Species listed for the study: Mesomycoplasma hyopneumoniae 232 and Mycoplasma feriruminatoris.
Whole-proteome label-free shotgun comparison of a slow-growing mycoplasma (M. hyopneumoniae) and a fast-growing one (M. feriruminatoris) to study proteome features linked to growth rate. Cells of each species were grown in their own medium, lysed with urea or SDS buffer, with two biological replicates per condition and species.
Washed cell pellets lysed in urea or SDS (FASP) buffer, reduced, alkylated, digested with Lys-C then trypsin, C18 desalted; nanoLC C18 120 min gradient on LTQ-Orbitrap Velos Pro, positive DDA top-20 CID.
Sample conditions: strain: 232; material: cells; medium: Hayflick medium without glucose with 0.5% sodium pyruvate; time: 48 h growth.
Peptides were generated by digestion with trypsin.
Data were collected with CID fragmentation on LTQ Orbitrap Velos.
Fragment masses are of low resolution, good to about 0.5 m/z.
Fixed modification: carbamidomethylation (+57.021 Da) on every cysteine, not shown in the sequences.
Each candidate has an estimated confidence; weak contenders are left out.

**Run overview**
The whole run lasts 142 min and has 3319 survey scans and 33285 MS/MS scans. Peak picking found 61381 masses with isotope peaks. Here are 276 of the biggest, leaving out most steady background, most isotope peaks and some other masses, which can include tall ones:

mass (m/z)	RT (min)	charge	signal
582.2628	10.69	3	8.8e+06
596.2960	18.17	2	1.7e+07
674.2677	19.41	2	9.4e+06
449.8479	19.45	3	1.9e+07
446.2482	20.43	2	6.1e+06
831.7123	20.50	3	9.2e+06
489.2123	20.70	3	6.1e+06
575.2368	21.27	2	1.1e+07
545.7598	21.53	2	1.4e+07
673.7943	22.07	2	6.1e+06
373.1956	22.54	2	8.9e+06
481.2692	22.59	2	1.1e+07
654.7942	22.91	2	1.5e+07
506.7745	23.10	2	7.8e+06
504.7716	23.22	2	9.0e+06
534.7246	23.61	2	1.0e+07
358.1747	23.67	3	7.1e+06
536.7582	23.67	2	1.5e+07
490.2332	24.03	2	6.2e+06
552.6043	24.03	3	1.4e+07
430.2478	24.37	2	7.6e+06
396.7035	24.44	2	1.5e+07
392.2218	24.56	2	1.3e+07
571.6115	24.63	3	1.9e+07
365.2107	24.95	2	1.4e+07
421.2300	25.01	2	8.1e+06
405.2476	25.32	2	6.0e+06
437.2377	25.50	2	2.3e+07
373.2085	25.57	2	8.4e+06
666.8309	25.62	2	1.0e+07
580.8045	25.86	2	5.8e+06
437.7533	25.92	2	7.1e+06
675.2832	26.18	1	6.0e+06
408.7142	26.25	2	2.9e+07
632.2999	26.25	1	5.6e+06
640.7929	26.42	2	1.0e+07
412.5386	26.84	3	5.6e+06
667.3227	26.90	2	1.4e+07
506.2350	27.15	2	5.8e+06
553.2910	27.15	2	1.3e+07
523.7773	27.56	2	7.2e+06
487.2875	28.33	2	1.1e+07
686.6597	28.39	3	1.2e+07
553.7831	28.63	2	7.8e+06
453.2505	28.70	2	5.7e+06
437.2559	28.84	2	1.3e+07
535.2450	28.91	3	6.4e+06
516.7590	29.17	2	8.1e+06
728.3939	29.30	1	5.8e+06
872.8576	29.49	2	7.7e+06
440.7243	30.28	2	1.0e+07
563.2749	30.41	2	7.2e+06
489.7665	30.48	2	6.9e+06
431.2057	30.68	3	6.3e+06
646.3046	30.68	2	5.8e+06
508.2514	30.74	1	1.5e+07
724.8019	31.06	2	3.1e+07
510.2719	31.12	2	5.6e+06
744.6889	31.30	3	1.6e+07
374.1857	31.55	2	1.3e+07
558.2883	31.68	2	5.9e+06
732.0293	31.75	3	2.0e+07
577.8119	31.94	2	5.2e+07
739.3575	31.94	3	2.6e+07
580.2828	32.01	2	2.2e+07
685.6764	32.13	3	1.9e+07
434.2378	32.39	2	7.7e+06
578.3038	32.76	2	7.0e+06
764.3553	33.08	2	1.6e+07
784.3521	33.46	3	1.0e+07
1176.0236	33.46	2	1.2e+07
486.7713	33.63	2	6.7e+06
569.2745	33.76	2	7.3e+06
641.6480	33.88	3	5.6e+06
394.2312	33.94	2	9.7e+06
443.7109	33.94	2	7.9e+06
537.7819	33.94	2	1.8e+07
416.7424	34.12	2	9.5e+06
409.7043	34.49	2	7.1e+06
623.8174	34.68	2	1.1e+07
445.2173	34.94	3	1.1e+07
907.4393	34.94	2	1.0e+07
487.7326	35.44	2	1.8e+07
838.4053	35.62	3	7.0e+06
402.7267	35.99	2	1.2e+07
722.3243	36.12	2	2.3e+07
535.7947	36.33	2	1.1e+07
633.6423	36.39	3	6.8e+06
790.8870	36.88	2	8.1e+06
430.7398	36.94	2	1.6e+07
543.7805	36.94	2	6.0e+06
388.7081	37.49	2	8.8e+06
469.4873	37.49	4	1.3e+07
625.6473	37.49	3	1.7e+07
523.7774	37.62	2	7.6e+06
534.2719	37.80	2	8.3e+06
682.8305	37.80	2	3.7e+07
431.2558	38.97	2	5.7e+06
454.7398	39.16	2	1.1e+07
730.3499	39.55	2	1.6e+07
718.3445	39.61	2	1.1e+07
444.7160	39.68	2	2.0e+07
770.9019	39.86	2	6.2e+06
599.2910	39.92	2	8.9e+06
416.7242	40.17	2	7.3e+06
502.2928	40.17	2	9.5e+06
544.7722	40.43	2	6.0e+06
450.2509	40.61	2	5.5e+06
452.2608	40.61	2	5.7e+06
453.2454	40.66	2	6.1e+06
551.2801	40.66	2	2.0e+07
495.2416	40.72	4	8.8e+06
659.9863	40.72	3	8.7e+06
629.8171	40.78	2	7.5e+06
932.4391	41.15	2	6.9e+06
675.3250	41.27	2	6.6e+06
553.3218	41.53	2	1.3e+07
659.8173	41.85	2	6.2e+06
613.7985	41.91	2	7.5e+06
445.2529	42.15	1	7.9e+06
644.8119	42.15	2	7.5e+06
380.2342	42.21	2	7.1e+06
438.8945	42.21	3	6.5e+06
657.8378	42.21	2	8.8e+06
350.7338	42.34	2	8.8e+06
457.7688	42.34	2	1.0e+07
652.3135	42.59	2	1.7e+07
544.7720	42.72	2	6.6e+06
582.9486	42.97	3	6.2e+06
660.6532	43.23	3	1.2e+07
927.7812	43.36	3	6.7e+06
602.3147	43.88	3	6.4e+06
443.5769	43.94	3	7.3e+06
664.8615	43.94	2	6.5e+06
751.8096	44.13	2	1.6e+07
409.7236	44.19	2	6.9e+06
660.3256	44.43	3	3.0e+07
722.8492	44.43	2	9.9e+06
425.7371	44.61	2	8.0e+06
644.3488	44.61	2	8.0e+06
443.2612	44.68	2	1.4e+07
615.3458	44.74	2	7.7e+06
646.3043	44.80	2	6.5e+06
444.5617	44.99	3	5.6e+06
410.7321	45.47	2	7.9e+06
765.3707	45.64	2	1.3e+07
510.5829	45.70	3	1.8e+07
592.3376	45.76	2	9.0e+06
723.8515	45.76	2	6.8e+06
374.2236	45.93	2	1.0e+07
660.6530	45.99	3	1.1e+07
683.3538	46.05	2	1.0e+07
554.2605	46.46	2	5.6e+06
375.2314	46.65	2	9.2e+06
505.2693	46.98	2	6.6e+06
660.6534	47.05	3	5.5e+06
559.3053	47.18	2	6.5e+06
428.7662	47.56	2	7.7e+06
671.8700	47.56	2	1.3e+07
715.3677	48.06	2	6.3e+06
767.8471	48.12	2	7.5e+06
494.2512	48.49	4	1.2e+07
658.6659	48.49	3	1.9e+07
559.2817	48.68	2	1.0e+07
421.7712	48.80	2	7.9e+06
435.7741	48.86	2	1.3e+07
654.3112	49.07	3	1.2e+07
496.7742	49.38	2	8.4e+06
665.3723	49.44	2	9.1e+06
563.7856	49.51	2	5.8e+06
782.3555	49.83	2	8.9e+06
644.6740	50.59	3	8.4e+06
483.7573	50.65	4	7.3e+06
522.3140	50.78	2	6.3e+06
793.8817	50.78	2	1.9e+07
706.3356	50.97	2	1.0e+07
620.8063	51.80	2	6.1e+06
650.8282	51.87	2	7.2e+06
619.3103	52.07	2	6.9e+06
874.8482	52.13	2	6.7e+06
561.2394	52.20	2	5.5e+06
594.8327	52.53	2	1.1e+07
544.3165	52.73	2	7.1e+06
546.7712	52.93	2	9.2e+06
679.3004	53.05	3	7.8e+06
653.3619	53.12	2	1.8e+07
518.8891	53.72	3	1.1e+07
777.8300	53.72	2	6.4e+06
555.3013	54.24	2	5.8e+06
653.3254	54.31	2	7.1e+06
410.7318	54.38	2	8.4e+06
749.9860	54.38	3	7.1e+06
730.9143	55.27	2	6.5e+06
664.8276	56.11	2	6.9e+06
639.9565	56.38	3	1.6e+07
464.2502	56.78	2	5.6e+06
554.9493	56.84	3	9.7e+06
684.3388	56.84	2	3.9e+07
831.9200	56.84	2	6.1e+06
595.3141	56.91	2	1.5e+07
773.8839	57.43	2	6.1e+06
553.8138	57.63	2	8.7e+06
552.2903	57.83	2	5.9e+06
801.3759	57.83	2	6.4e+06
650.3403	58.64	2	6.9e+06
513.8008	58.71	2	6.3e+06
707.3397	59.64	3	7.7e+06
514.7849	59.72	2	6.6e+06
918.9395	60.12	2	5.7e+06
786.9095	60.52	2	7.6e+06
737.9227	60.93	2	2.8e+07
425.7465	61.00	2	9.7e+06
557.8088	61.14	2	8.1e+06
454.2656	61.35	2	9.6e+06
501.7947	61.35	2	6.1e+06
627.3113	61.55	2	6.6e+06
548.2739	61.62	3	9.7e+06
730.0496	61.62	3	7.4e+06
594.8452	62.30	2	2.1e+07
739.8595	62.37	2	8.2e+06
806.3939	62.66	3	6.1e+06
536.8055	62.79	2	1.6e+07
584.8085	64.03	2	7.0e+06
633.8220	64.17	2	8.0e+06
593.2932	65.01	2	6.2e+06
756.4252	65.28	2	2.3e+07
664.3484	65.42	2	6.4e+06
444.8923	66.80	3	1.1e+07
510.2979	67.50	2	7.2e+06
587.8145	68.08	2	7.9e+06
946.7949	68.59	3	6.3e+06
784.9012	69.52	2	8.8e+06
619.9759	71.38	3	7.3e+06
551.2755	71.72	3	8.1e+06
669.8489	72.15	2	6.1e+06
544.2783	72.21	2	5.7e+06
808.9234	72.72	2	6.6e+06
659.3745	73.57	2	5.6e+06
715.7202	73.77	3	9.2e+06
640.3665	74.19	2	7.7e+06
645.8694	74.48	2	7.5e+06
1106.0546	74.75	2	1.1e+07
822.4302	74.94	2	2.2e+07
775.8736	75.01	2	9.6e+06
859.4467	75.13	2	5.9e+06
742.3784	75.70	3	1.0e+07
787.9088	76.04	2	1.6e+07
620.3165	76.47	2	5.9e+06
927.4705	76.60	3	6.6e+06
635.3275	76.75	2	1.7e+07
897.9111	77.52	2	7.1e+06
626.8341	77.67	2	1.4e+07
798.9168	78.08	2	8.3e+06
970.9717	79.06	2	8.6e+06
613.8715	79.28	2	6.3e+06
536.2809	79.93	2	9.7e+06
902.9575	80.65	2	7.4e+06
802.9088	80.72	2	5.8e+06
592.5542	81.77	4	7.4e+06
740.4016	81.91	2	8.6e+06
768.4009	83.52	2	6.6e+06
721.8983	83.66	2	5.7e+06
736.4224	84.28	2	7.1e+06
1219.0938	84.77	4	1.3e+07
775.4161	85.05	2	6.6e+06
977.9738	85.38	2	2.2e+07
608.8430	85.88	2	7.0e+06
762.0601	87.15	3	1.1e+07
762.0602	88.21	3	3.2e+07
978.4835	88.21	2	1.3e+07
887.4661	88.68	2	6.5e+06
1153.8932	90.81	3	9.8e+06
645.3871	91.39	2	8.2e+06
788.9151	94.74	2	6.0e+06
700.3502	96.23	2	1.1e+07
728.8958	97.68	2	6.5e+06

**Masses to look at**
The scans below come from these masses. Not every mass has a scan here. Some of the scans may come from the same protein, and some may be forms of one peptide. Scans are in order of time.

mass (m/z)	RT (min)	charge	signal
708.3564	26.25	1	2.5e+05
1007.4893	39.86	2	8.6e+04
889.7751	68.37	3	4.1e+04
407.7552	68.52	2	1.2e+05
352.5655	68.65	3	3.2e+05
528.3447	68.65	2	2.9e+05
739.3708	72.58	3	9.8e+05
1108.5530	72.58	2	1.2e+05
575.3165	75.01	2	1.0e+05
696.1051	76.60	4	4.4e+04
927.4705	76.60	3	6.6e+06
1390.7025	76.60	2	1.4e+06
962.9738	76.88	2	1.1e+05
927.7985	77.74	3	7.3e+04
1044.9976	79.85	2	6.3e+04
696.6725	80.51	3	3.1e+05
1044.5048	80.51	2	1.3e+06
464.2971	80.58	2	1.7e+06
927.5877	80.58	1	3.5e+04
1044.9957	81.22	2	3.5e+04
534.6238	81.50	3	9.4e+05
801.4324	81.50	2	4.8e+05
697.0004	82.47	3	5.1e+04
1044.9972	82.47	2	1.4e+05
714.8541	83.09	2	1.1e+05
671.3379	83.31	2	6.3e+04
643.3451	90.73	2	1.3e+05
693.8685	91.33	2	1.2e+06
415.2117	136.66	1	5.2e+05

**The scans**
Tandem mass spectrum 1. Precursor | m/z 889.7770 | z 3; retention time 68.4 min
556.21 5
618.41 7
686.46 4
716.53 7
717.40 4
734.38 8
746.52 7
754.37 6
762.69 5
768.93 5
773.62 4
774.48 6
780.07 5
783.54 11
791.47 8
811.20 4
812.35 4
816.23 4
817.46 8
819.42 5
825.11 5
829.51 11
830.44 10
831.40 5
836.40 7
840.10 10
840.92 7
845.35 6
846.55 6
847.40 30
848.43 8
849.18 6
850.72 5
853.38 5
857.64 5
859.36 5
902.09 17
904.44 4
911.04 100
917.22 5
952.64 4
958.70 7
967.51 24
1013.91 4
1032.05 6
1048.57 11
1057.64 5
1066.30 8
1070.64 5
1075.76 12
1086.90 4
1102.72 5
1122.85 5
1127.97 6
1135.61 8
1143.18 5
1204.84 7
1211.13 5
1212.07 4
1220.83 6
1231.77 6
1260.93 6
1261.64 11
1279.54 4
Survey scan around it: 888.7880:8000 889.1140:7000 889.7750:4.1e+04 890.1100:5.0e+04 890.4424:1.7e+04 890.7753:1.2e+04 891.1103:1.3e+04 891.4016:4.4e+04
Annotated peaks: 618.41: y5, 746.52: y6 +Q, 817.46: y7 +A, 904.44: y8 +S, 1048.57: y10 +GS, 1135.61: y11 +S, 783.54: y16++, 911.04: y19++ +PGT, 967.51: y20++ +L, 1032.05: y21++ +E, 1075.76: y22++ +S, 734.38: b6, 847.40: b7 +L, 1102.72: b10 +PGT, 902.09: y19-H2O++, 829.51: b7-H2O, 848.43: b7 13C
Top hit: IYQLSELPGTSAQGSSGSSAQTEQIK
P(correct): 0.99
Lower-ranked matches: none found

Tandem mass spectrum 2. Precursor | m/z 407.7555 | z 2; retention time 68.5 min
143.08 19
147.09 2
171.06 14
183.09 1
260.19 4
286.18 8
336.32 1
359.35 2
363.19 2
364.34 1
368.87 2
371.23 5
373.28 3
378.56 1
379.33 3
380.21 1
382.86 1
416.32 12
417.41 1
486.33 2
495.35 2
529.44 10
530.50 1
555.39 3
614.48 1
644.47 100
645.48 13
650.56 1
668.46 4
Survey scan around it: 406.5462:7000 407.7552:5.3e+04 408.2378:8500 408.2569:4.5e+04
Annotated peaks: 260.19: y2 +LK, 359.35: y3 +V, 416.32: y4 +G, 529.44: y5 +L, 644.47: y6 +D, 379.33: y7++ +I, 171.06: b2 +GI, 286.18: b3 +D, 555.39: b6 +LGV, 668.46: b7 +L, 143.08: a2, 371.23: a4, 417.41: y4 13C, 530.50: y5 13C, 645.48: y6 13C
Top hit: GIDLGVLK
P(correct): 0.99
Lower-ranked matches: none found

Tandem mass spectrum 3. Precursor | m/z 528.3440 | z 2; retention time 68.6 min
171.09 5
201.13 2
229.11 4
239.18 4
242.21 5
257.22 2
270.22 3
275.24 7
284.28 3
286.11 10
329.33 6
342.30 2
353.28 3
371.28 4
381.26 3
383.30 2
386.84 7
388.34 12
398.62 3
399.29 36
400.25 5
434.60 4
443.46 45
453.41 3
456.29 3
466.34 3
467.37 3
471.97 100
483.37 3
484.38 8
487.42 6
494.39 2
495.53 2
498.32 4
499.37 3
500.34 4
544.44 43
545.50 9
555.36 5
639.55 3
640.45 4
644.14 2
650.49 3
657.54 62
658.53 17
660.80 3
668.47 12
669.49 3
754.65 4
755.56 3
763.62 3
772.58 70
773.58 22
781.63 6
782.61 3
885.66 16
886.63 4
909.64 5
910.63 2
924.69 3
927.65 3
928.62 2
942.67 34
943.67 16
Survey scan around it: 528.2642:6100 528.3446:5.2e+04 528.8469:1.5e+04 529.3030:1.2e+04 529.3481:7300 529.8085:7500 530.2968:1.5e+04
Compared with scan 2, the neutral mass is about 241.18 Da heavier. Shifted by that mass: that scan's b7 to 909.64 (b9 here), y4 to 657.54 (y6 here), y6 to 885.66 (y8 here).
Annotated peaks: 275.24: y2 +KK, 388.34: y3 +L, 487.42: y4 +V, 544.44: y5 +G, 657.54: y6 +L, 329.33: y6++, 772.58: y7 +D, 386.84: y7++, 885.66: y8 +I, 443.46: y8++, 942.67: y9 +G, 471.97: y9++, 171.09: b2 +IG, 284.28: b3 +I, 399.29: b4 +D, 668.47: b7 +LGV, 781.63: b8 +L, 909.64: b9 +K, 257.22: y2-H2O, 639.55: y6-H2O, 924.69: y9-H2O, 381.26: b4-H2O, 494.39: b5-H2O, 650.49: b7-H2O, 763.62: b8-H2O, 484.38: a5, 400.25: b4 13C, 545.50: y5 13C, 658.53: y6 13C, 669.49: b7 13C, 773.58: y7 13C, 782.61: b8 13C, 886.63: y8 13C, 910.63: b9 13C, 943.67: y9 13C
Top hit: IGIDLGVLKK
P(correct): 0.99
Lower-ranked matches: none found

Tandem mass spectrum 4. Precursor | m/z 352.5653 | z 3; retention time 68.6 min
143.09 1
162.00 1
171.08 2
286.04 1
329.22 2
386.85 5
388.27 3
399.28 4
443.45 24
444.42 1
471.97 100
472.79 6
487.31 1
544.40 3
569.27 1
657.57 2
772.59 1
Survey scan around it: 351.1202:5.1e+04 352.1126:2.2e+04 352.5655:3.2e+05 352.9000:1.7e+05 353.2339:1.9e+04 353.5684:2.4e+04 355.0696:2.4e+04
The same neutral mass as scan 3, in a different charge state and at about the same time. Recurring here: scan 3's b2, b4, y3, y5, y7, y7++, y8++ and y9++.
Annotated peaks: 388.27: y3 +LKK, 544.40: y5 +GV, 772.59: y7 +DL, 386.85: y7++, 443.45: y8++ +I, 471.97: y9++ +G, 171.08: b2 +IG, 399.28: b4 +ID, 569.27: b6 +LG
Top hit: IGIDLGVLKK
P(correct): 0.99
Lower-ranked matches: none found

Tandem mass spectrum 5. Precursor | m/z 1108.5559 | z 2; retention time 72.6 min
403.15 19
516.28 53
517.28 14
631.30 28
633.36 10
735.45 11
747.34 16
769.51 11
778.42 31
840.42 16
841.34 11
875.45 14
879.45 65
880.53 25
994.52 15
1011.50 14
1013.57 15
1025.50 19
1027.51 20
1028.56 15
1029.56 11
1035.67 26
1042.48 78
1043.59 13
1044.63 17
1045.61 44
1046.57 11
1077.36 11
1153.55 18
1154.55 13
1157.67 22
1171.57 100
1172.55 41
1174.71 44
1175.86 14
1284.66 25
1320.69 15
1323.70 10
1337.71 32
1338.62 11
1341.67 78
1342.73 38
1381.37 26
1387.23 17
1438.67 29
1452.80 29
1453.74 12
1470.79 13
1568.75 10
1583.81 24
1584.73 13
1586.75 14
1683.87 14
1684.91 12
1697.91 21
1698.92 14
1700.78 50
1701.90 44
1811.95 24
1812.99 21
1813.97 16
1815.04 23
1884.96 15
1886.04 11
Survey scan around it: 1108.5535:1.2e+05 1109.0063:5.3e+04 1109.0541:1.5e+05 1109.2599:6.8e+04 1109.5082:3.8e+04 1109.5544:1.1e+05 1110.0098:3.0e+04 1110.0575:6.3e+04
Annotated peaks: 403.15: y4, 516.28: y5 +I, 631.30: y6 +D, 778.42: y7 +F, 879.45: y8 +T, 1042.48: y9 +Y, 1171.57: y10 +E, 1284.66: y11 +I, 1341.67: y12 +G, 735.45: y13++ +Q, 1583.81: y14 +N, 1697.91: y15 +N, 1811.95: y16 +N, 1044.63: y18++ +YI, 633.36: b5, 747.34: b6 +N, 875.45: b7 +Q, 1045.61: b9 +GI, 1174.71: b10 +E, 1337.71: b11 +Y, 1438.67: b12 +T, 1700.78: b14 +FD, 1884.96: b16 +IA, 1025.50: y9-NH3, 1153.55: y10-H2O, 1323.70: y12-H2O, 1452.80: y13-NH3, 840.42: y15-H2O++, 1027.51: b9-H2O, 1320.69: b11-NH3, 1568.75: b13-NH3, 1683.87: b14-NH3, 1035.67: b18++ or y18-H2O++, 517.28: y5 13C, 880.53: y8 13C, 1043.59: y9 13C, 1046.57: b9 13C, 1172.55: y10 13C, 1175.86: b10 13C, 1338.62: b11 13C, 1342.73: y12 13C, 1453.74: y13-NH3 13C, 1584.73: y14 13C, 1684.91: b14-NH3 13C, 1698.92: y15 13C, 1701.90: b14 13C, 1812.99: y16 13C, 1886.04: b16 13C
Top hit: KYINNNQGIEYTFDIANAK
P(correct): 0.99
Lower-ranked matches: none found

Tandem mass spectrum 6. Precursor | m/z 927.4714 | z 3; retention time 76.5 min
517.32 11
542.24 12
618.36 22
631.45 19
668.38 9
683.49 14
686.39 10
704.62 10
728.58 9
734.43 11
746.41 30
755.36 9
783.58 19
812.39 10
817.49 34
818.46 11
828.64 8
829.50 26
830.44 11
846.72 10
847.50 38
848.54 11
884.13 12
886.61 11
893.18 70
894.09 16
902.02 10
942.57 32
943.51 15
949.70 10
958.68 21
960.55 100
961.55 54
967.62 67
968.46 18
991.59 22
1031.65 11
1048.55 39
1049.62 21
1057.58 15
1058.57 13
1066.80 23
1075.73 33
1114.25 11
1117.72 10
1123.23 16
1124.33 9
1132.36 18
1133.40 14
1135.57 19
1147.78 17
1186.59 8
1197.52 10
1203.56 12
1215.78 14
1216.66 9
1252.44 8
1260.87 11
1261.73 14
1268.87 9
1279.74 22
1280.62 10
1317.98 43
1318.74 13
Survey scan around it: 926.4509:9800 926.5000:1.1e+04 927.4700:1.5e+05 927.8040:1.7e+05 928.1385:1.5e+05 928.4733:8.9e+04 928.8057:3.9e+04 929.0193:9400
Compared with scan 1, the neutral mass is about 113.08 Da heavier. Shared peaks include that scan's y5, y6, y7, y10, y11, y16++, y20++ and y22++. Moved by the same mass: that scan's b6 to 847.50 (b7 here), b7 to 960.55 (b8 here), b10 to 1215.78 (b11 here).
Annotated peaks: 517.32: y4, 618.36: y5 +T, 746.41: y6 +Q, 817.49: y7 +A, 991.59: y9 +SS, 1048.55: y10 +G, 1135.57: y11 +S, 1279.74: y13 +GS, 704.62: y14++ +Q, 783.58: y16++ +SA, 967.62: y20++, 1075.73: y22++ +SE, 631.45: b5, 847.50: b7 +SE, 960.55: b8 +L, 1057.58: b9 +P, 1215.78: b11 +GT, 1317.98: b26++, 1186.59: y24-H2O++, 829.50: b7-H2O, 942.57: b8-H2O, 818.46: y7 13C, 848.54: b7 13C, 961.55: b8 13C, 1049.62: y10 13C, 1058.57: b9 13C, 1216.66: b11 13C, 1280.62: y13 13C
Top hit: LIYQLSELPGTSAQGSSGSSAQTEQIK
P(correct): 0.99
Lower-ranked matches: none found

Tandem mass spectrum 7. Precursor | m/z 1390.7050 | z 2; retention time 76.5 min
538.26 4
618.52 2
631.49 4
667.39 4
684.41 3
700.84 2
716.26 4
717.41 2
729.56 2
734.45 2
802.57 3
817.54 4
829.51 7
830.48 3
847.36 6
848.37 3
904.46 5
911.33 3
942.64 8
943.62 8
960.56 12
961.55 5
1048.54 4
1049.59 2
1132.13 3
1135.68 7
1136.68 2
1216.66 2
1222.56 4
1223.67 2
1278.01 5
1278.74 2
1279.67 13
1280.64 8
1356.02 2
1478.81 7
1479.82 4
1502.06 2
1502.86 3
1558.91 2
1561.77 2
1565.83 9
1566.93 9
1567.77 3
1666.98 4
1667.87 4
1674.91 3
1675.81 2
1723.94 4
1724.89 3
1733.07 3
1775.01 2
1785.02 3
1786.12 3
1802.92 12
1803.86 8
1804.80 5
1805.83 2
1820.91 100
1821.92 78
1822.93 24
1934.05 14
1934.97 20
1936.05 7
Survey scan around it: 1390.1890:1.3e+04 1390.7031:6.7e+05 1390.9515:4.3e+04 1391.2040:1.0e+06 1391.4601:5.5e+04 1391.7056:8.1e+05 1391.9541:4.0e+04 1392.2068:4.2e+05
Same neutral mass as scan 6, at another charge and at about the same time. Shared peaks include that scan's b5, b8, y5, y7, y10, y11 and y13.
Annotated peaks: 618.52: y5, 817.54: y7 +AQ, 904.46: y8 +S, 1048.54: y10 +GS, 1135.68: y11 +S, 1222.56: y12 +S, 1279.67: y13 +G, 1478.81: y15 +AQ, 1565.83: y16 +S, 1666.98: y17 +T, 1723.94: y18 +G, 1820.91: y19 +P, 1934.05: y20 +L, 1132.13: y23++ +LSE, 631.49: b5, 960.56: b8 +SEL, 1558.91: b15, 1733.07: b17 +SS, 729.56: y6-NH3, 1802.92: y19-H2O, 829.51: b7-H2O, 942.64: b8-H2O, 943.62: b8-NH3, 961.55: b8 13C, 1049.59: y10 13C, 1136.68: y11 13C, 1223.67: y12 13C, 1280.64: y13 13C, 1479.82: y15 13C, 1566.93: y16 13C, 1667.87: y17 13C, 1724.89: y18 13C, 1821.92: y19 13C, 1934.97: y20 13C
Top hit: LIYQLSELPGTSAQGSSGSSAQTEQIK
P(correct): 0.99
Lower-ranked matches: none found

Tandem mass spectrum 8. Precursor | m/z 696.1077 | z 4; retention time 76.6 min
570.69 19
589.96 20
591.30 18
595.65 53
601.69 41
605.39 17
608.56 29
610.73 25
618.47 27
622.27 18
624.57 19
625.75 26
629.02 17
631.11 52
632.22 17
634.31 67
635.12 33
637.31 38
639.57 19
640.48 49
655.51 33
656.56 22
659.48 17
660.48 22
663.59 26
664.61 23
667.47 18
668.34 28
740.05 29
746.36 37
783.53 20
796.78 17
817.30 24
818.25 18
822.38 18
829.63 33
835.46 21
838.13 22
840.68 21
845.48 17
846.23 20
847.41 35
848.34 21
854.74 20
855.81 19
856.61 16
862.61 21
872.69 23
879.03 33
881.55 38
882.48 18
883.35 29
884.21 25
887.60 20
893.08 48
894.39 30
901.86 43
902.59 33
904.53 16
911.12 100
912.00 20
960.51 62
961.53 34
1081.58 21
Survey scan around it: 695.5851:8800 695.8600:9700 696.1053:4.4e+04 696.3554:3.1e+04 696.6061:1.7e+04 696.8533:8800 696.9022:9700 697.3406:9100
Annotated peaks: 746.36: y6, 904.53: y8 +SA, 640.48: y13++, 740.05: y15++ +AQ, 783.53: y16++ +S, 862.61: y18++ +GT, 911.12: y19++ +P, 847.41: b7, 960.51: b8 +L, 848.34: b7 13C, 961.53: b8 13C
Top hit: LIYQLSELPGTSAQGSSGSSAQTEQIK via the M+1 peak
P(correct): 0.90
Lower-ranked matches: none found

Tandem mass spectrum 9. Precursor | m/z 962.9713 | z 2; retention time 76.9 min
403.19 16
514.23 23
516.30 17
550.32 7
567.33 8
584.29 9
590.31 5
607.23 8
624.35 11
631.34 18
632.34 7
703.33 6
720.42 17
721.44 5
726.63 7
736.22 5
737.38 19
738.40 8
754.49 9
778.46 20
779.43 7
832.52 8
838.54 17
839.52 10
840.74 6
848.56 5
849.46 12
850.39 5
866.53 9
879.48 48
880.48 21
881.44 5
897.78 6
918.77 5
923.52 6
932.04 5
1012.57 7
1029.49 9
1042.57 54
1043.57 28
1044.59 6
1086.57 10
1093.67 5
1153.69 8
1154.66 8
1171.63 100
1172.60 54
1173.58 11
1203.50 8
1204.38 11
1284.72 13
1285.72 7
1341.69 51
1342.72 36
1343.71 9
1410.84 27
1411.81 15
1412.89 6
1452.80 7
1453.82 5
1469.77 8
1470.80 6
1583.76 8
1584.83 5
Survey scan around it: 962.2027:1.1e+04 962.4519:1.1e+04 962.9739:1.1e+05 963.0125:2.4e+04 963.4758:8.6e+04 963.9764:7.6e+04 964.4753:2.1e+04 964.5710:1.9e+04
Compared with scan 5, this peptide measures about 291.17 Da lighter. Recurring here: scan 5's y6, y7, y8, y9, y10, y11, y12 and y14. Moved by the same mass: that scan's b7 to 584.29 (b5 here), b9 to 754.49 (b7 here).
Annotated peaks: 403.19: y4, 516.30: y5 +I, 631.34: y6 +D, 778.46: y7 +F, 879.48: y8 +T, 1042.57: y9 +Y, 1171.63: y10 +E, 1284.72: y11 +I, 1341.69: y12 +G, 1469.77: y13 +Q, 1583.76: y14 +N, 849.46: y15++ +N, 584.29: b5, 754.49: b7 +GI, 1452.80: y13-NH3, 567.33: b5-NH3, 624.35: b6-NH3, 737.38: b7-NH3, 1029.49: b9-NH3, 632.34: y6 13C, 738.40: b7-NH3 13C, 779.43: y7 13C, 880.48: y8 13C, 1043.57: y9 13C, 1172.60: y10 13C, 1285.72: y11 13C, 1342.72: y12 13C, 1453.82: y13-NH3 13C, 1470.80: y13 13C, 1584.83: y14 13C
Top hit: INNNQGIEYTFDIANAK
P(correct): 0.99
Lower-ranked matches: none found

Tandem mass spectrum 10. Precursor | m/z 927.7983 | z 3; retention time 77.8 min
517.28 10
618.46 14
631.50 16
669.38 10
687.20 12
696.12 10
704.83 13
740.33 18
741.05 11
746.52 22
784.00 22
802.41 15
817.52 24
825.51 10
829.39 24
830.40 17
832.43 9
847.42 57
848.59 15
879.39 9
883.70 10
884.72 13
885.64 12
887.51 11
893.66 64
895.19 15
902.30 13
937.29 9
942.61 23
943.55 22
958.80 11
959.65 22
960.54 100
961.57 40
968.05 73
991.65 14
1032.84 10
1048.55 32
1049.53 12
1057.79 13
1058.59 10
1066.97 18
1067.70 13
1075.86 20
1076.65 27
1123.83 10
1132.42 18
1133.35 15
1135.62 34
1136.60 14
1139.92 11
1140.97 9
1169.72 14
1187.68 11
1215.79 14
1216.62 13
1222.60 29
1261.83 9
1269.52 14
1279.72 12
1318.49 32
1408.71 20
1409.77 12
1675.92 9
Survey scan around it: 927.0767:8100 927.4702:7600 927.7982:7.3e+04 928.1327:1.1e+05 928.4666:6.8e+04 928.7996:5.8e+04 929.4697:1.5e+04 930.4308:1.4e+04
Relative to scan 7, this peptide measures about 0.98 Da heavier. The peaks in common include that scan's b8, y5, y7, y10, y11, y12 and y13.
Annotated peaks: 517.28: y4, 618.46: y5 +T, 746.52: y6 +Q, 817.52: y7 +A, 991.65: y9 +SS, 1048.55: y10 +G, 1135.62: y11 +S, 1222.60: y12 +S, 1279.72: y13 +G, 1408.71: y14 +Q[Deamidated], 704.83: y14++, 740.33: y15++ +A, 784.00: y16++ +S, 968.05: y20++, 1032.84: y21++ +E, 847.42: b7, 960.54: b8 +L, 1215.79: b11 +PGT, 1261.83: b25++, 1318.49: b26++ +I, 829.39: b7-H2O, 942.61: b8-H2O, 631.50: b5 or y13-H2O++, 1187.68: a11 or y24-H2O++, 848.59: b7 13C, 961.57: b8 13C, 1049.53: y10 13C, 1136.60: y11 13C, 1216.62: b11 13C, 1409.77: y14 13C
Top hit: LIYQLSELPGTSAQ[Deamidated]GSSGSSAQTEQIK
P(correct): 0.98
Lower-ranked matches: none found

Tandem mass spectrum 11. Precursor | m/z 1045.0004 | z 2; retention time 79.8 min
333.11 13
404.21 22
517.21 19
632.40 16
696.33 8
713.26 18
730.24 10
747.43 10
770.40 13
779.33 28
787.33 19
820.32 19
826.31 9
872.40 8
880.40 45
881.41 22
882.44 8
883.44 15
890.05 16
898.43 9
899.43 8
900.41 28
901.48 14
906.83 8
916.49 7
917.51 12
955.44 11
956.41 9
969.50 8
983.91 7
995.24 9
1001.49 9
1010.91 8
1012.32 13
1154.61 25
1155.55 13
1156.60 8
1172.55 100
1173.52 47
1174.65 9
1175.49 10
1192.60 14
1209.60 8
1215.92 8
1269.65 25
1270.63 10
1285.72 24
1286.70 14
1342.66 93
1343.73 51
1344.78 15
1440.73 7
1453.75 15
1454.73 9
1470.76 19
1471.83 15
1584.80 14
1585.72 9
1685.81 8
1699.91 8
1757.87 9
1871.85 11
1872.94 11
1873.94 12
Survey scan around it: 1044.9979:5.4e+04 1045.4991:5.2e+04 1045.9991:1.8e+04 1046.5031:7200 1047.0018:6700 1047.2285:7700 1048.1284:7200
Annotated peaks: 333.11: y3 +N[Deamidated]AK, 404.21: y4 +A, 517.21: y5 +I, 632.40: y6 +D, 779.33: y7 +F, 880.40: y8 +T, 1172.55: y10 +EY, 1285.72: y11 +I, 1342.66: y12 +G, 1470.76: y13 +Q, 1584.80: y14 +N, 906.83: y16++ +NN, 747.43: b6, 917.51: b8 +GI, 1209.60: b10 +EY, 1685.81: b14, 1871.85: b16 +AN[Deamidated], 1154.61: y10-H2O, 1453.75: y13-NH3, 730.24: b6-NH3, 787.33: b7-NH3, 900.41: b8-NH3, 1192.60: b10-NH3, 1440.73: b12-NH3, 881.41: y8 13C, 901.48: b8-NH3 13C, 1173.52: y10 13C, 1286.70: y11 13C, 1343.73: y12 13C, 1454.73: y13-NH3 13C, 1471.83: y13 13C, 1585.72: y14 13C, 1872.94: b16 13C
Top hit: YINNNQGIEYTFDIAN[Deamidated]AK
P(correct): 0.95
Lower-ranked matches: none found

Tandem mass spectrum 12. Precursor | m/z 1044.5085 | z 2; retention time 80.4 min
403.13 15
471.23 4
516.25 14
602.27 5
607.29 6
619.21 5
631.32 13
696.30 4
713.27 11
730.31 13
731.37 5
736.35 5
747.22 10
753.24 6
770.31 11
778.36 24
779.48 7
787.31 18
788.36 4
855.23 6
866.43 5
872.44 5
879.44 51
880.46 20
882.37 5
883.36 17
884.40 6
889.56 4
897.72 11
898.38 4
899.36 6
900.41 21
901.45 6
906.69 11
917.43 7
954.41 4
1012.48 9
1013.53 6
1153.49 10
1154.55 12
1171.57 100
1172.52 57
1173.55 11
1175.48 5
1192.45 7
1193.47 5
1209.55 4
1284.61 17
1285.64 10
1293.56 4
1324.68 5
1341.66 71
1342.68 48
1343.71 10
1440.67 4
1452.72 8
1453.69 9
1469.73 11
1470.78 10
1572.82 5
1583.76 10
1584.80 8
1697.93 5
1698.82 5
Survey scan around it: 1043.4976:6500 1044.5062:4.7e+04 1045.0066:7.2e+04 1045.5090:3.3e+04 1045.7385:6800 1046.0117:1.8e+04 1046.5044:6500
Relative to scan 11, this peptide measures about 0.98 Da lighter. The peaks in common include scan 11's b6, b8, b10 and y16++.
Annotated peaks: 403.13: y4, 516.25: y5 +I, 631.32: y6 +D, 778.36: y7 +F, 879.44: y8 +T, 1171.57: y10 +EY, 1284.61: y11 +I, 1341.66: y12 +G, 1469.73: y13 +Q, 1583.76: y14 +N, 1697.93: y15 +N, 906.69: y16++ +N, 619.21: b5, 747.22: b6 +Q, 917.43: b8 +GI, 1209.55: b10 +EY, 1572.82: b13 +TFD, 1153.49: y10-H2O, 1154.55: y10-NH3, 1324.68: y12-NH3, 1452.72: y13-NH3, 602.27: b5-NH3, 730.31: b6-NH3, 787.31: b7-NH3, 899.36: b8-H2O, 900.41: b8-NH3, 1192.45: b10-NH3, 1293.56: b11-NH3, 1440.67: b12-NH3, 889.56: a8, 731.37: b6-NH3 13C, 779.48: y7 13C, 788.36: b7-NH3 13C, 880.46: y8 13C, 901.45: b8-NH3 13C, 1172.52: y10 13C, 1193.47: b10-NH3 13C, 1285.64: y11 13C, 1342.68: y12 13C, 1453.69: y13-NH3 13C, 1470.78: y13 13C, 1584.80: y14 13C, 1698.82: y15 13C
Top hit: YINNNQGIEYTFDIANAK
P(correct): 0.99
Lower-ranked matches: none found

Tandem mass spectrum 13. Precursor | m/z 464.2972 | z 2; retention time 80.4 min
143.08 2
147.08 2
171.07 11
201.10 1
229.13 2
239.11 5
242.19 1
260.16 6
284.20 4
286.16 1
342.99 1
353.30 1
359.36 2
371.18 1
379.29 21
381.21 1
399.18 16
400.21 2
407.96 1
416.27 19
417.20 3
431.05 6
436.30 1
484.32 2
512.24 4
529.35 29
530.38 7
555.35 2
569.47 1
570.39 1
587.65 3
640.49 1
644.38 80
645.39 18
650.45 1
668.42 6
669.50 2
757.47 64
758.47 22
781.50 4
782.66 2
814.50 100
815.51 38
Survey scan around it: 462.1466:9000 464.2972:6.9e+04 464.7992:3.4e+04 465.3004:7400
Against scan 2, the neutral mass is about 113.08 Da heavier. The peaks in common include scan 2's y2, y4, y5, y6 and y7++. Shifted by that mass: scan 2's b2 to 284.20 (b3 here), b3 to 399.18 (b4 here), b6 to 668.42 (b7 here), b7 to 781.50 (b8 here).
Annotated peaks: 147.08: y1 +K, 260.16: y2 +L, 416.27: y4 +GV, 529.35: y5 +L, 644.38: y6 +D, 757.47: y7 +I, 379.29: y7++, 814.50: y8 +G, 171.07: b2 +IG, 284.20: b3 +I, 399.18: b4 +D, 668.42: b7 +LGV, 781.50: b8 +L, 400.21: b4 13C, 417.20: y4 13C, 530.38: y5 13C, 645.39: y6 13C, 669.50: b7 13C, 758.47: y7 13C, 782.66: b8 13C, 815.51: y8 13C
Top hit: IGIDLGVLK
P(correct): 0.99
Lower-ranked matches: none found

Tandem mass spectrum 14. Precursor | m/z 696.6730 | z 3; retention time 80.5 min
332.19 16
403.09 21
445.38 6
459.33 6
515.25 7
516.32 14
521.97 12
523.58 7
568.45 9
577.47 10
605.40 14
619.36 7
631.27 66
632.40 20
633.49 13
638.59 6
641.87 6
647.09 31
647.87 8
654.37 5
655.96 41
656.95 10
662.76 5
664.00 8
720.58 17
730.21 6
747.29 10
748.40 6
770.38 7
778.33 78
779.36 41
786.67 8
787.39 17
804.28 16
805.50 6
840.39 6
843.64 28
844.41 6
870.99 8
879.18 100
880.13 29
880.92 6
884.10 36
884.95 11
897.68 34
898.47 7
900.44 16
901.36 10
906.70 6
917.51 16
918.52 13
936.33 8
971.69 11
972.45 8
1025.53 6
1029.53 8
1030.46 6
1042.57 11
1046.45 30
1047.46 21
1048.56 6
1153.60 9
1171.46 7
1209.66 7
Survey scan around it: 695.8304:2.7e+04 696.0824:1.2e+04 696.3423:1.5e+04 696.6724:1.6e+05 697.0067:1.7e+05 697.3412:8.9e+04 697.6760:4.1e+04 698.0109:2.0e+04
The same neutral mass as scan 12, in a different charge state and at about the same time. Shared peaks include scan 12's b8, b10, y4, y5, y6, y7, y10 and y16++.
Annotated peaks: 332.19: y3 +NAK, 403.09: y4 +A, 516.32: y5 +I, 631.27: y6 +D, 778.33: y7 +F, 1042.57: y9 +YT, 521.97: y9++, 1171.46: y10 +E, 906.70: y16++, 619.36: b5, 747.29: b6 +Q, 804.28: b7 +G, 917.51: b8 +I, 1046.45: b9 +E, 1209.66: b10 +Y, 605.40: b10++, 655.96: b11++ +T, 843.64: b14++ +FDI, 971.69: b17++ +ANA, 840.39: y15-H2O++, 730.21: b6-NH3, 900.44: b8-NH3, 647.09: b11-H2O++, 879.18: b15++ or y8, 632.40: y6 13C, 748.40: b6 13C, 779.36: y7 13C, 901.36: b8-NH3 13C, 1047.46: b9 13C
Top hit: YINNNQGIEYTFDIANAK
P(correct): 0.99
Lower-ranked matches: none found

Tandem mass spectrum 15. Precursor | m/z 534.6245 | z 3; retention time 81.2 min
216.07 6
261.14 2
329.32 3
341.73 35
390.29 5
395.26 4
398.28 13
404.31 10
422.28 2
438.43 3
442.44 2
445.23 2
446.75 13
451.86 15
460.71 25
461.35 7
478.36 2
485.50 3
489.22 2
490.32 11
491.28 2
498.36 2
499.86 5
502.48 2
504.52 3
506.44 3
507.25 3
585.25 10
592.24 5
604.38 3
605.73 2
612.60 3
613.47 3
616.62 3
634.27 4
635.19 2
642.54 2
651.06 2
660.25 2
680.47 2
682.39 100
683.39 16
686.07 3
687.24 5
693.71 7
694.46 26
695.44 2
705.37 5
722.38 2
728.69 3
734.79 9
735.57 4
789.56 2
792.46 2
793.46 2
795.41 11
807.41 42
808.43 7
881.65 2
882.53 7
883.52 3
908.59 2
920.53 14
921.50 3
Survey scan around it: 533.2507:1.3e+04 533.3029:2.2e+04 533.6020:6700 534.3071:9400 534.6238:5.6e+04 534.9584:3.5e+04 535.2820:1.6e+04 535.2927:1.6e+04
Annotated peaks: 422.28: y3 +FQK, 585.25: y4 +Y, 682.39: y5 +P, 341.73: y5++, 795.41: y6 +I, 398.28: y6++, 908.59: y7 +I, 216.07: b2 +SK, 807.41: b7, 404.31: b7++, 920.53: b8 +I, 460.71: b8++, 451.86: b8-H2O++, 683.39: y5 13C, 808.43: b7 13C, 921.50: b8 13C
Top hit: SKTETFIIPYFQK
P(correct): 0.99
Lower-ranked matches: none found

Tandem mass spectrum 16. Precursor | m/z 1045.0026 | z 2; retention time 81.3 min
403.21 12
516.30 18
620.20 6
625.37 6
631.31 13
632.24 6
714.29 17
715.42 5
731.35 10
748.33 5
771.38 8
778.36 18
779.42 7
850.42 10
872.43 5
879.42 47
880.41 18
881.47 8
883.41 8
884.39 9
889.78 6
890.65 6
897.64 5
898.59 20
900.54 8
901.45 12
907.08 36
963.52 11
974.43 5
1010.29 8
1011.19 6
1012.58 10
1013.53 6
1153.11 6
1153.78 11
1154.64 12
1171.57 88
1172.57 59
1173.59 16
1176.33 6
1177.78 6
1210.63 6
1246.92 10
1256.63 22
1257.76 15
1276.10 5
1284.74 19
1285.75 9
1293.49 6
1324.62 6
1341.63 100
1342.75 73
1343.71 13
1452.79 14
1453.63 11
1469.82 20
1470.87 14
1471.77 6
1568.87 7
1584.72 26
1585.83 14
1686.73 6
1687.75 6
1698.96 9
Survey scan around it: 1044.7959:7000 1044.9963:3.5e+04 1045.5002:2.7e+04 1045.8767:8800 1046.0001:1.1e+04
Relative to scan 12, the neutral mass is about 0.99 Da heavier. The peaks in common include that scan's y6, y7, y8, y10, y11, y12, y13 and y16++.
Annotated peaks: 403.21: y4, 516.30: y5 +I, 631.31: y6 +D, 778.36: y7 +F, 879.42: y8 +T, 1171.57: y10 +EY, 1284.74: y11 +I, 1341.63: y12 +G, 1469.82: y13 +Q, 1584.72: y14 +N[Deamidated], 1698.96: y15 +N, 907.08: y16++ +N, 963.52: y17++ +I, 620.20: b5, 748.33: b6 +Q, 1210.63: b10, 1686.73: b14, 1324.62: y12-NH3, 731.35: b6-NH3, 900.54: b8-H2O, 901.45: b8-NH3, 1293.49: b11-H2O, 632.24: y6 13C, 779.42: y7 13C, 880.41: y8 13C, 1172.57: y10 13C, 1285.75: y11 13C, 1342.75: y12 13C, 1470.87: y13 13C, 1585.83: y14 13C, 1687.75: b14 13C
Top hit: YINNN[Deamidated]QGIEYTFDIANAK
P(correct): 0.65
Lower-ranked matches: YINN[Deamidated]NQGIEYTFDIANAK, probability 0.15; YIN[Deamidated]NNQGIEYTFDIANAK, probability 0.10; YINNNQ[Deamidated]GIEYTFDIANAK, probability 0.10

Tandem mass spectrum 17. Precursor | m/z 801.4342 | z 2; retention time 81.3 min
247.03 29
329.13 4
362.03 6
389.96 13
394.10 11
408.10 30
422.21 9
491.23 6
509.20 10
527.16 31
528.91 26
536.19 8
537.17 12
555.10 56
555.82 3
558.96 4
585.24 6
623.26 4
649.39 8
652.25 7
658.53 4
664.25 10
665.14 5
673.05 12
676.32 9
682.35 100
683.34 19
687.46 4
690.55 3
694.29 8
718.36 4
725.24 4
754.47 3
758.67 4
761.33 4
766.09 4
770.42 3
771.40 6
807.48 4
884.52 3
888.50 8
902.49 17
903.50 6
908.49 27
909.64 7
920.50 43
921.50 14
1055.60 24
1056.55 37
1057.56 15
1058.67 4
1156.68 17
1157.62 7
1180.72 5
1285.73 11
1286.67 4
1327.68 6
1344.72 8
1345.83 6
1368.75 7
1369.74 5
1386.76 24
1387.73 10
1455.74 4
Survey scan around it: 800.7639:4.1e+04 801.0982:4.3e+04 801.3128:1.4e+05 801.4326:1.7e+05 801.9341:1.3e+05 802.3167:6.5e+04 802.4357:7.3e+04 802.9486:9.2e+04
Same neutral mass as scan 15, in a different charge state and at about the same time. Recurring here: that scan's b7, b8, y3, y4, y5 and y7.
Annotated peaks: 422.21: y3 +FQK, 585.24: y4 +Y, 682.35: y5 +P, 908.49: y7 +II, 1055.60: y8 +F, 1156.68: y9 +T, 1285.73: y10 +E, 1386.76: y11 +T, 694.29: b6, 807.48: b7 +I, 920.50: b8 +I, 509.20: b9++ +P, 1180.72: b10 +Y, 1327.68: b11 +F, 1455.74: b12 +Q, 1368.75: y11-H2O, 676.32: b6-H2O, 902.49: b8-H2O, 664.25: y5-H2O or b11++, 683.34: y5 13C, 909.64: y7 13C, 921.50: b8 13C, 1157.62: y9 13C, 1286.67: y10 13C, 1387.73: y11 13C
Top hit: SKTETFIIPYFQK
P(correct): 0.99
Lower-ranked matches: none found

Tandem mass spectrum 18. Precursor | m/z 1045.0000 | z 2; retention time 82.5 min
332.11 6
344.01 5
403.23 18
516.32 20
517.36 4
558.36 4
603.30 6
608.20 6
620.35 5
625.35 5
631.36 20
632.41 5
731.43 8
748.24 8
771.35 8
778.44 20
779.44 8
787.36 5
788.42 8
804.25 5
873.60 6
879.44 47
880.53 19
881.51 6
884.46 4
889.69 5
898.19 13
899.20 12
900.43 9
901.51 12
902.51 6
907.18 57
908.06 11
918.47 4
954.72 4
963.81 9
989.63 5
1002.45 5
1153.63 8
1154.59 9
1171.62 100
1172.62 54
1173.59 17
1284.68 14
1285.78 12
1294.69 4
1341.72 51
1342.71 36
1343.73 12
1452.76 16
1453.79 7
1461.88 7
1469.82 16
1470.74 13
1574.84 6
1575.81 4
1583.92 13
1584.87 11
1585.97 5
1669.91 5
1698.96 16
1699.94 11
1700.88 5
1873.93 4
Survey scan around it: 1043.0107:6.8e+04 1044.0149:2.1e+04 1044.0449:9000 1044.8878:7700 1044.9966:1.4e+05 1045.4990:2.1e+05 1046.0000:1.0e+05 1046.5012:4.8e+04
Annotated peaks: 332.11: y3 +NAK, 403.23: y4 +A, 516.32: y5 +I, 631.36: y6 +D, 778.44: y7 +F, 879.44: y8 +T, 1171.62: y10 +EY, 1284.68: y11 +I, 1341.72: y12 +G, 1469.82: y13 +Q, 1583.92: y14 +N, 1698.96: y15 +N[Deamidated], 907.18: y16++ +N, 963.81: y17++ +I, 620.35: b5, 748.24: b6 +Q, 918.47: b8 +GI, 1153.63: y10-H2O, 1154.59: y10-NH3, 1452.76: y13-NH3, 898.19: y16-H2O++, 603.30: b5-NH3, 731.43: b6-NH3, 787.36: b7-H2O, 788.42: b7-NH3, 901.51: b8-NH3, 1294.69: b11-NH3, 1669.91: b14-NH3, 517.36: y5 13C, 632.41: y6 13C, 779.44: y7 13C, 880.53: y8 13C, 902.51: b8-NH3 13C, 1172.62: y10 13C, 1285.78: y11 13C, 1342.71: y12 13C, 1453.79: y13-NH3 13C, 1470.74: y13 13C, 1584.87: y14 13C, 1699.94: y15 13C
Top hit: YINN[Deamidated]NQGIEYTFDIANAK
P(correct): 0.40
Lower-ranked matches: YIN[Deamidated]NNQGIEYTFDIANAK, probability 0.30; YINNN[Deamidated]QGIEYTFDIANAK, probability 0.25

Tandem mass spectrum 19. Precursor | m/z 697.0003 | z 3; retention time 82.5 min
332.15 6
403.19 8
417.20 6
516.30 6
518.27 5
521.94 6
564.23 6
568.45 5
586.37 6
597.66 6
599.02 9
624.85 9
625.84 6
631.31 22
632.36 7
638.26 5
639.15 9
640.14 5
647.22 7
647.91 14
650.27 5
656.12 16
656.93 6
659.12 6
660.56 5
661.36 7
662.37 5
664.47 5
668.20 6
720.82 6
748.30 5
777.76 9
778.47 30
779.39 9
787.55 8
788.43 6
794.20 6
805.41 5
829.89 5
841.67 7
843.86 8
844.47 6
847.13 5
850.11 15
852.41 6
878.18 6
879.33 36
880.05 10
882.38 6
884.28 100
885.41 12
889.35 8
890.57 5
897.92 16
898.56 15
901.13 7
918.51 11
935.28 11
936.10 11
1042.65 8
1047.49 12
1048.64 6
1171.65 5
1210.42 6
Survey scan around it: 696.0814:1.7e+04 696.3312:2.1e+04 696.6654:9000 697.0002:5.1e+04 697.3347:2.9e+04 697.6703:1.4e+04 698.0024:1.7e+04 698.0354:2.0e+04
Annotated peaks: 332.15: y3 +NAK, 403.19: y4 +A, 516.30: y5 +I, 631.31: y6 +D, 778.47: y7 +F, 1042.65: y9 +YT, 521.94: y9++, 1171.65: y10 +E, 586.37: y10++, 850.11: y15++, 748.30: b6, 805.41: b7 +G, 918.51: b8 +I, 1047.49: b9 +E, 1210.42: b10 +Y, 656.12: b11++ +T, 787.55: b13++ +FD, 843.86: b14++ +I, 897.92: y16-H2O++, 879.33: y8 or b15++, 632.36: y6 13C, 779.39: y7 13C, 1048.64: b9 13C
Top hit: YINNN[Deamidated]QGIEYTFDIANAK
P(correct): 0.35
Lower-ranked matches: YINN[Deamidated]NQGIEYTFDIANAK, probability 0.35; YIN[Deamidated]NNQGIEYTFDIANAK, probability 0.15; YINNNQ[Deamidated]GIEYTFDIANAK, probability 0.10

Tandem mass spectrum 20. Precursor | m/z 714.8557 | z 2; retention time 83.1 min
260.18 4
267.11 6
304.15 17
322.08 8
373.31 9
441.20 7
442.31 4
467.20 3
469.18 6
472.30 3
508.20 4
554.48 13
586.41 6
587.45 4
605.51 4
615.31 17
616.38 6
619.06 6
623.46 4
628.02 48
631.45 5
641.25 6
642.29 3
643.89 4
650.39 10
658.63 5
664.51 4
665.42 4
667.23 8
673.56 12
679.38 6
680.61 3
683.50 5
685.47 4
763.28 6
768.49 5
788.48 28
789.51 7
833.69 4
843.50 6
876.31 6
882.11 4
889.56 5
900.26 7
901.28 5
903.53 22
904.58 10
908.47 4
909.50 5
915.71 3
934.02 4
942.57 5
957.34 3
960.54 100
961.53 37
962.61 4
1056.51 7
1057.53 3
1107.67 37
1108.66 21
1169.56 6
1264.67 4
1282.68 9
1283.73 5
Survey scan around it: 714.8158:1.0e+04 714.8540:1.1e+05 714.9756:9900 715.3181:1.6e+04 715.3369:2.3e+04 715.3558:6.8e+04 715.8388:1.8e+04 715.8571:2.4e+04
Annotated peaks: 260.18: y2 +LK, 373.31: y3 +L, 472.30: y4 +V, 586.41: y5 +N, 788.48: y7 +SD, 903.53: y8 +D, 960.54: y9 +G, 1107.67: y10 +F, 554.48: y10++, 628.02: y11++ +F, 322.08: b3 +SSF, 469.18: b4 +F, 641.25: b6 +GD, 843.50: b8 +SD, 957.34: b9 +N, 1056.51: b10 +V, 1169.56: b11 +L, 1282.68: b12 +L, 683.50: y6-H2O, 942.57: y9-H2O, 304.15: b3-H2O, 508.20: b5-H2O, 1264.67: b12-H2O, 441.20: a4, 642.29: b6 13C, 789.51: y7 13C, 904.58: y8 13C, 961.53: y9 13C, 1057.53: b10 13C, 1108.66: y10 13C, 1283.73: b12 13C
Top hit: SSFFGDSDNVLLK
P(correct): 0.99
Lower-ranked matches: none found

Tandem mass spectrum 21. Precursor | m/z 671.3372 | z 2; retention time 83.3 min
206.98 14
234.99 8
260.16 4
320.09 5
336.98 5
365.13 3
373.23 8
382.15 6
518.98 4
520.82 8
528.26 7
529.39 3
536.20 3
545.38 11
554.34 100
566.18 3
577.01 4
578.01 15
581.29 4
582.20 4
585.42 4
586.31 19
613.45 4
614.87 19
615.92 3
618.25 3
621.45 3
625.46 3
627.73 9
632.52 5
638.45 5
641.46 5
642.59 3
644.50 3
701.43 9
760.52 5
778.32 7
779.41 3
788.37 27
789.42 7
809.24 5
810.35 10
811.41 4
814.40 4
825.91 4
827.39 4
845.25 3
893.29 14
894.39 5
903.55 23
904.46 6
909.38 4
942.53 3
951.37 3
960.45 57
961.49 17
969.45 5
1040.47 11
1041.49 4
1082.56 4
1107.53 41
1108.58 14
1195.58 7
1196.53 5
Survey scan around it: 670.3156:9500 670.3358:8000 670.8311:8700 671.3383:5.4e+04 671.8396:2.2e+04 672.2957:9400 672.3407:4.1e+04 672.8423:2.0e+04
Against scan 20, the neutral mass is about 87.04 Da lighter. Shared peaks include that scan's y2, y3, y5, y7, y8, y9, y10 and y11++. Shifted by that mass: scan 20's b3 to 234.99 (b2 here), b4 to 382.15 (b3 here), b10 to 969.45 (b9 here), b11 to 1082.56 (b10 here), b12 to 1195.58 (b11 here).
Annotated peaks: 260.16: y2 +LK, 373.23: y3 +L, 586.31: y5 +NV, 701.43: y6 +D, 788.37: y7 +S, 903.55: y8 +D, 960.45: y9 +G, 1107.53: y10 +F, 627.73: y11++ +F, 234.99: b2 +SF, 382.15: b3 +F, 969.45: b9, 1082.56: b10 +L, 1195.58: b11 +L, 942.53: y9-H2O, 545.38: y10-H2O++, 536.20: b5-H2O, 951.37: b9-H2O, 206.98: a2, 554.34: y10++ or b5, 789.42: y7 13C, 904.46: y8 13C, 961.49: y9 13C, 1108.58: y10 13C, 1196.53: b11 13C
Top hit: SFFGDSDNVLLK
P(correct): 0.99
Lower-ranked matches: none found

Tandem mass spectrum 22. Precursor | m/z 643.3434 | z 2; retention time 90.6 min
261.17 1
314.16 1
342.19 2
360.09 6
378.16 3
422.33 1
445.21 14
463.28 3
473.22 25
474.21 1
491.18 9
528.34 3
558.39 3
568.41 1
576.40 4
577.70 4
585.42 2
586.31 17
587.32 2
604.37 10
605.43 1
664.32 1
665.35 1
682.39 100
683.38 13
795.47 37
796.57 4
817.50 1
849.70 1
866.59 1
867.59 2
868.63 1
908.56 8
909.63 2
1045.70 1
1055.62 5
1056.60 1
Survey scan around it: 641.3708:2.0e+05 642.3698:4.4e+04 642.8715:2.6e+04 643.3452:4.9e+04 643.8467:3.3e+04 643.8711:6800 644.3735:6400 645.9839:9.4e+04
Compared with scan 15, this peptide measures about 316.18 Da lighter. The peaks in common include scan 15's y4, y5, y6 and y7. Shifted by that mass: scan 15's b7 to 491.18 (b4 here), b8 to 604.37 (b5 here).
Annotated peaks: 585.42: y4, 682.39: y5 +P, 795.47: y6 +I, 908.56: y7 +I, 1055.62: y8 +F, 528.34: y8++, 378.16: b3 +ETF, 491.18: b4 +I, 604.37: b5 +I, 360.09: b3-H2O, 473.22: b4-H2O, 586.31: b5-H2O, 463.28: a4, 576.40: a5, 474.21: b4-H2O 13C, 587.32: b5-H2O 13C, 605.43: b5 13C, 796.57: y6 13C, 909.63: y7 13C, 1056.60: y8 13C
Top hit: ETFIIPYFQK
P(correct): 0.99
Lower-ranked matches: none found

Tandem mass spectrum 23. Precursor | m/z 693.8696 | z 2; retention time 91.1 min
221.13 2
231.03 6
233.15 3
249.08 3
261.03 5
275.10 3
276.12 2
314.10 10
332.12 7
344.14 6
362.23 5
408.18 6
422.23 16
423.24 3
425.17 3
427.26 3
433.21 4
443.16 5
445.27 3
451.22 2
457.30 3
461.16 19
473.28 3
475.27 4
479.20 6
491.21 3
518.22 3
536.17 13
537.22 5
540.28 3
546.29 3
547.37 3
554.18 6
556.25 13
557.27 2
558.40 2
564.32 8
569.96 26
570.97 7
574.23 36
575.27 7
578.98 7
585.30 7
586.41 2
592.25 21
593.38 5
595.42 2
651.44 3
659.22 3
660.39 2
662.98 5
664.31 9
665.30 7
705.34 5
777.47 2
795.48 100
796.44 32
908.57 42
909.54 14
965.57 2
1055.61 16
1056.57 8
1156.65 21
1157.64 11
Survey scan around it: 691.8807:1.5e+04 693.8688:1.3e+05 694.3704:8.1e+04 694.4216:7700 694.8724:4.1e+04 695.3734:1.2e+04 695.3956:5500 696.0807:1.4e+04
Against scan 22, the neutral mass is about 101.05 Da heavier. The peaks in common include that scan's y4, y6, y7 and y8. Shifted by that mass: that scan's b3 to 479.20 (b4 here), b4 to 592.25 (b5 here), b5 to 705.34 (b6 here).
Annotated peaks: 275.10: y2 +QK, 422.23: y3 +F, 585.30: y4 +Y, 795.48: y6 +IP, 908.57: y7 +I, 1055.61: y8 +F, 1156.65: y9 +T, 231.03: b2 +TE, 332.12: b3 +T, 479.20: b4 +F, 592.25: b5 +I, 705.34: b6 +I, 965.57: b8 +PY, 664.31: y5-H2O, 777.47: y6-H2O, 569.96: y9-H2O++, 314.10: b3-H2O, 461.16: b4-H2O, 574.23: b5-H2O, 451.22: a4, 564.32: a5, 423.24: y3 13C, 575.27: b5-H2O 13C, 586.41: y4 13C, 593.38: b5 13C, 796.44: y6 13C, 909.54: y7 13C, 1056.57: y8 13C, 1157.64: y9 13C
Top hit: TETFIIPYFQK
P(correct): 0.99
Lower-ranked matches: none found

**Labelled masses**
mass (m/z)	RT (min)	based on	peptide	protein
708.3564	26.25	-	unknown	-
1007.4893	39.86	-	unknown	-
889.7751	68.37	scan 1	IYQLSELPGTSAQGSSGSSAQTEQIK	p146
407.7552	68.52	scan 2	GIDLGVLK	p146
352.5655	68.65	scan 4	IGIDLGVLKK	p146
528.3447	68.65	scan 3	IGIDLGVLKK	p146
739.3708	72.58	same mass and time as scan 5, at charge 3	KYINNNQGIEYTFDIANAK	p146
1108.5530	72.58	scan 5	KYINNNQGIEYTFDIANAK	p146
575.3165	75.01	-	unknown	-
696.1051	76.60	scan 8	LIYQLSELPGTSAQGSSGSSAQTEQIK via the M+1 peak	p146
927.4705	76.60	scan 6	LIYQLSELPGTSAQGSSGSSAQTEQIK	p146
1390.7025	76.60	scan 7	LIYQLSELPGTSAQGSSGSSAQTEQIK	p146
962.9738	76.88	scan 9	INNNQGIEYTFDIANAK	p146
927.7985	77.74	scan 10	LIYQLSELPGTSAQ[Deamidated]GSSGSSAQTEQIK	p146
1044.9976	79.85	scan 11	YINNNQGIEYTFDIAN[Deamidated]AK	p146
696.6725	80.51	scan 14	YINNNQGIEYTFDIANAK	p146
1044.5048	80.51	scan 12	YINNNQGIEYTFDIANAK	p146
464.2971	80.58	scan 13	IGIDLGVLK	p146
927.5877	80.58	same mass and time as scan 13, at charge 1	IGIDLGVLK	p146
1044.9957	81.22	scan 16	YINNN[Deamidated]QGIEYTFDIANAK (site uncertain)	p146
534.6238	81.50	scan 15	SKTETFIIPYFQK	p146
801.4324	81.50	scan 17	SKTETFIIPYFQK	p146
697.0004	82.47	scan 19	YINNN[Deamidated]QGIEYTFDIANAK (site uncertain)	p146
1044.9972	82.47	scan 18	YINN[Deamidated]NQGIEYTFDIANAK (site uncertain)	p146
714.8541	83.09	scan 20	SSFFGDSDNVLLK	p146
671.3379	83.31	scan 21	SFFGDSDNVLLK	p146
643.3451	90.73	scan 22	ETFIIPYFQK	p146
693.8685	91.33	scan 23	TETFIIPYFQK	p146
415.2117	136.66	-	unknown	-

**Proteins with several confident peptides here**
- Scans 1, 2, 3, 4, 5, 6, 7, 8, 9, 10, 11, 12, 13, 14, 15, 16, 17, 18, 19, 20, 21, 22 and 23: 13 peptides of P146 adhesin like-protein, p97 paralog (p146, Q5ZZM3, Mesomycoplasma hyopneumoniae). These scans cover residues 516-543, 565-590 and 614-640 of its 1317 residues.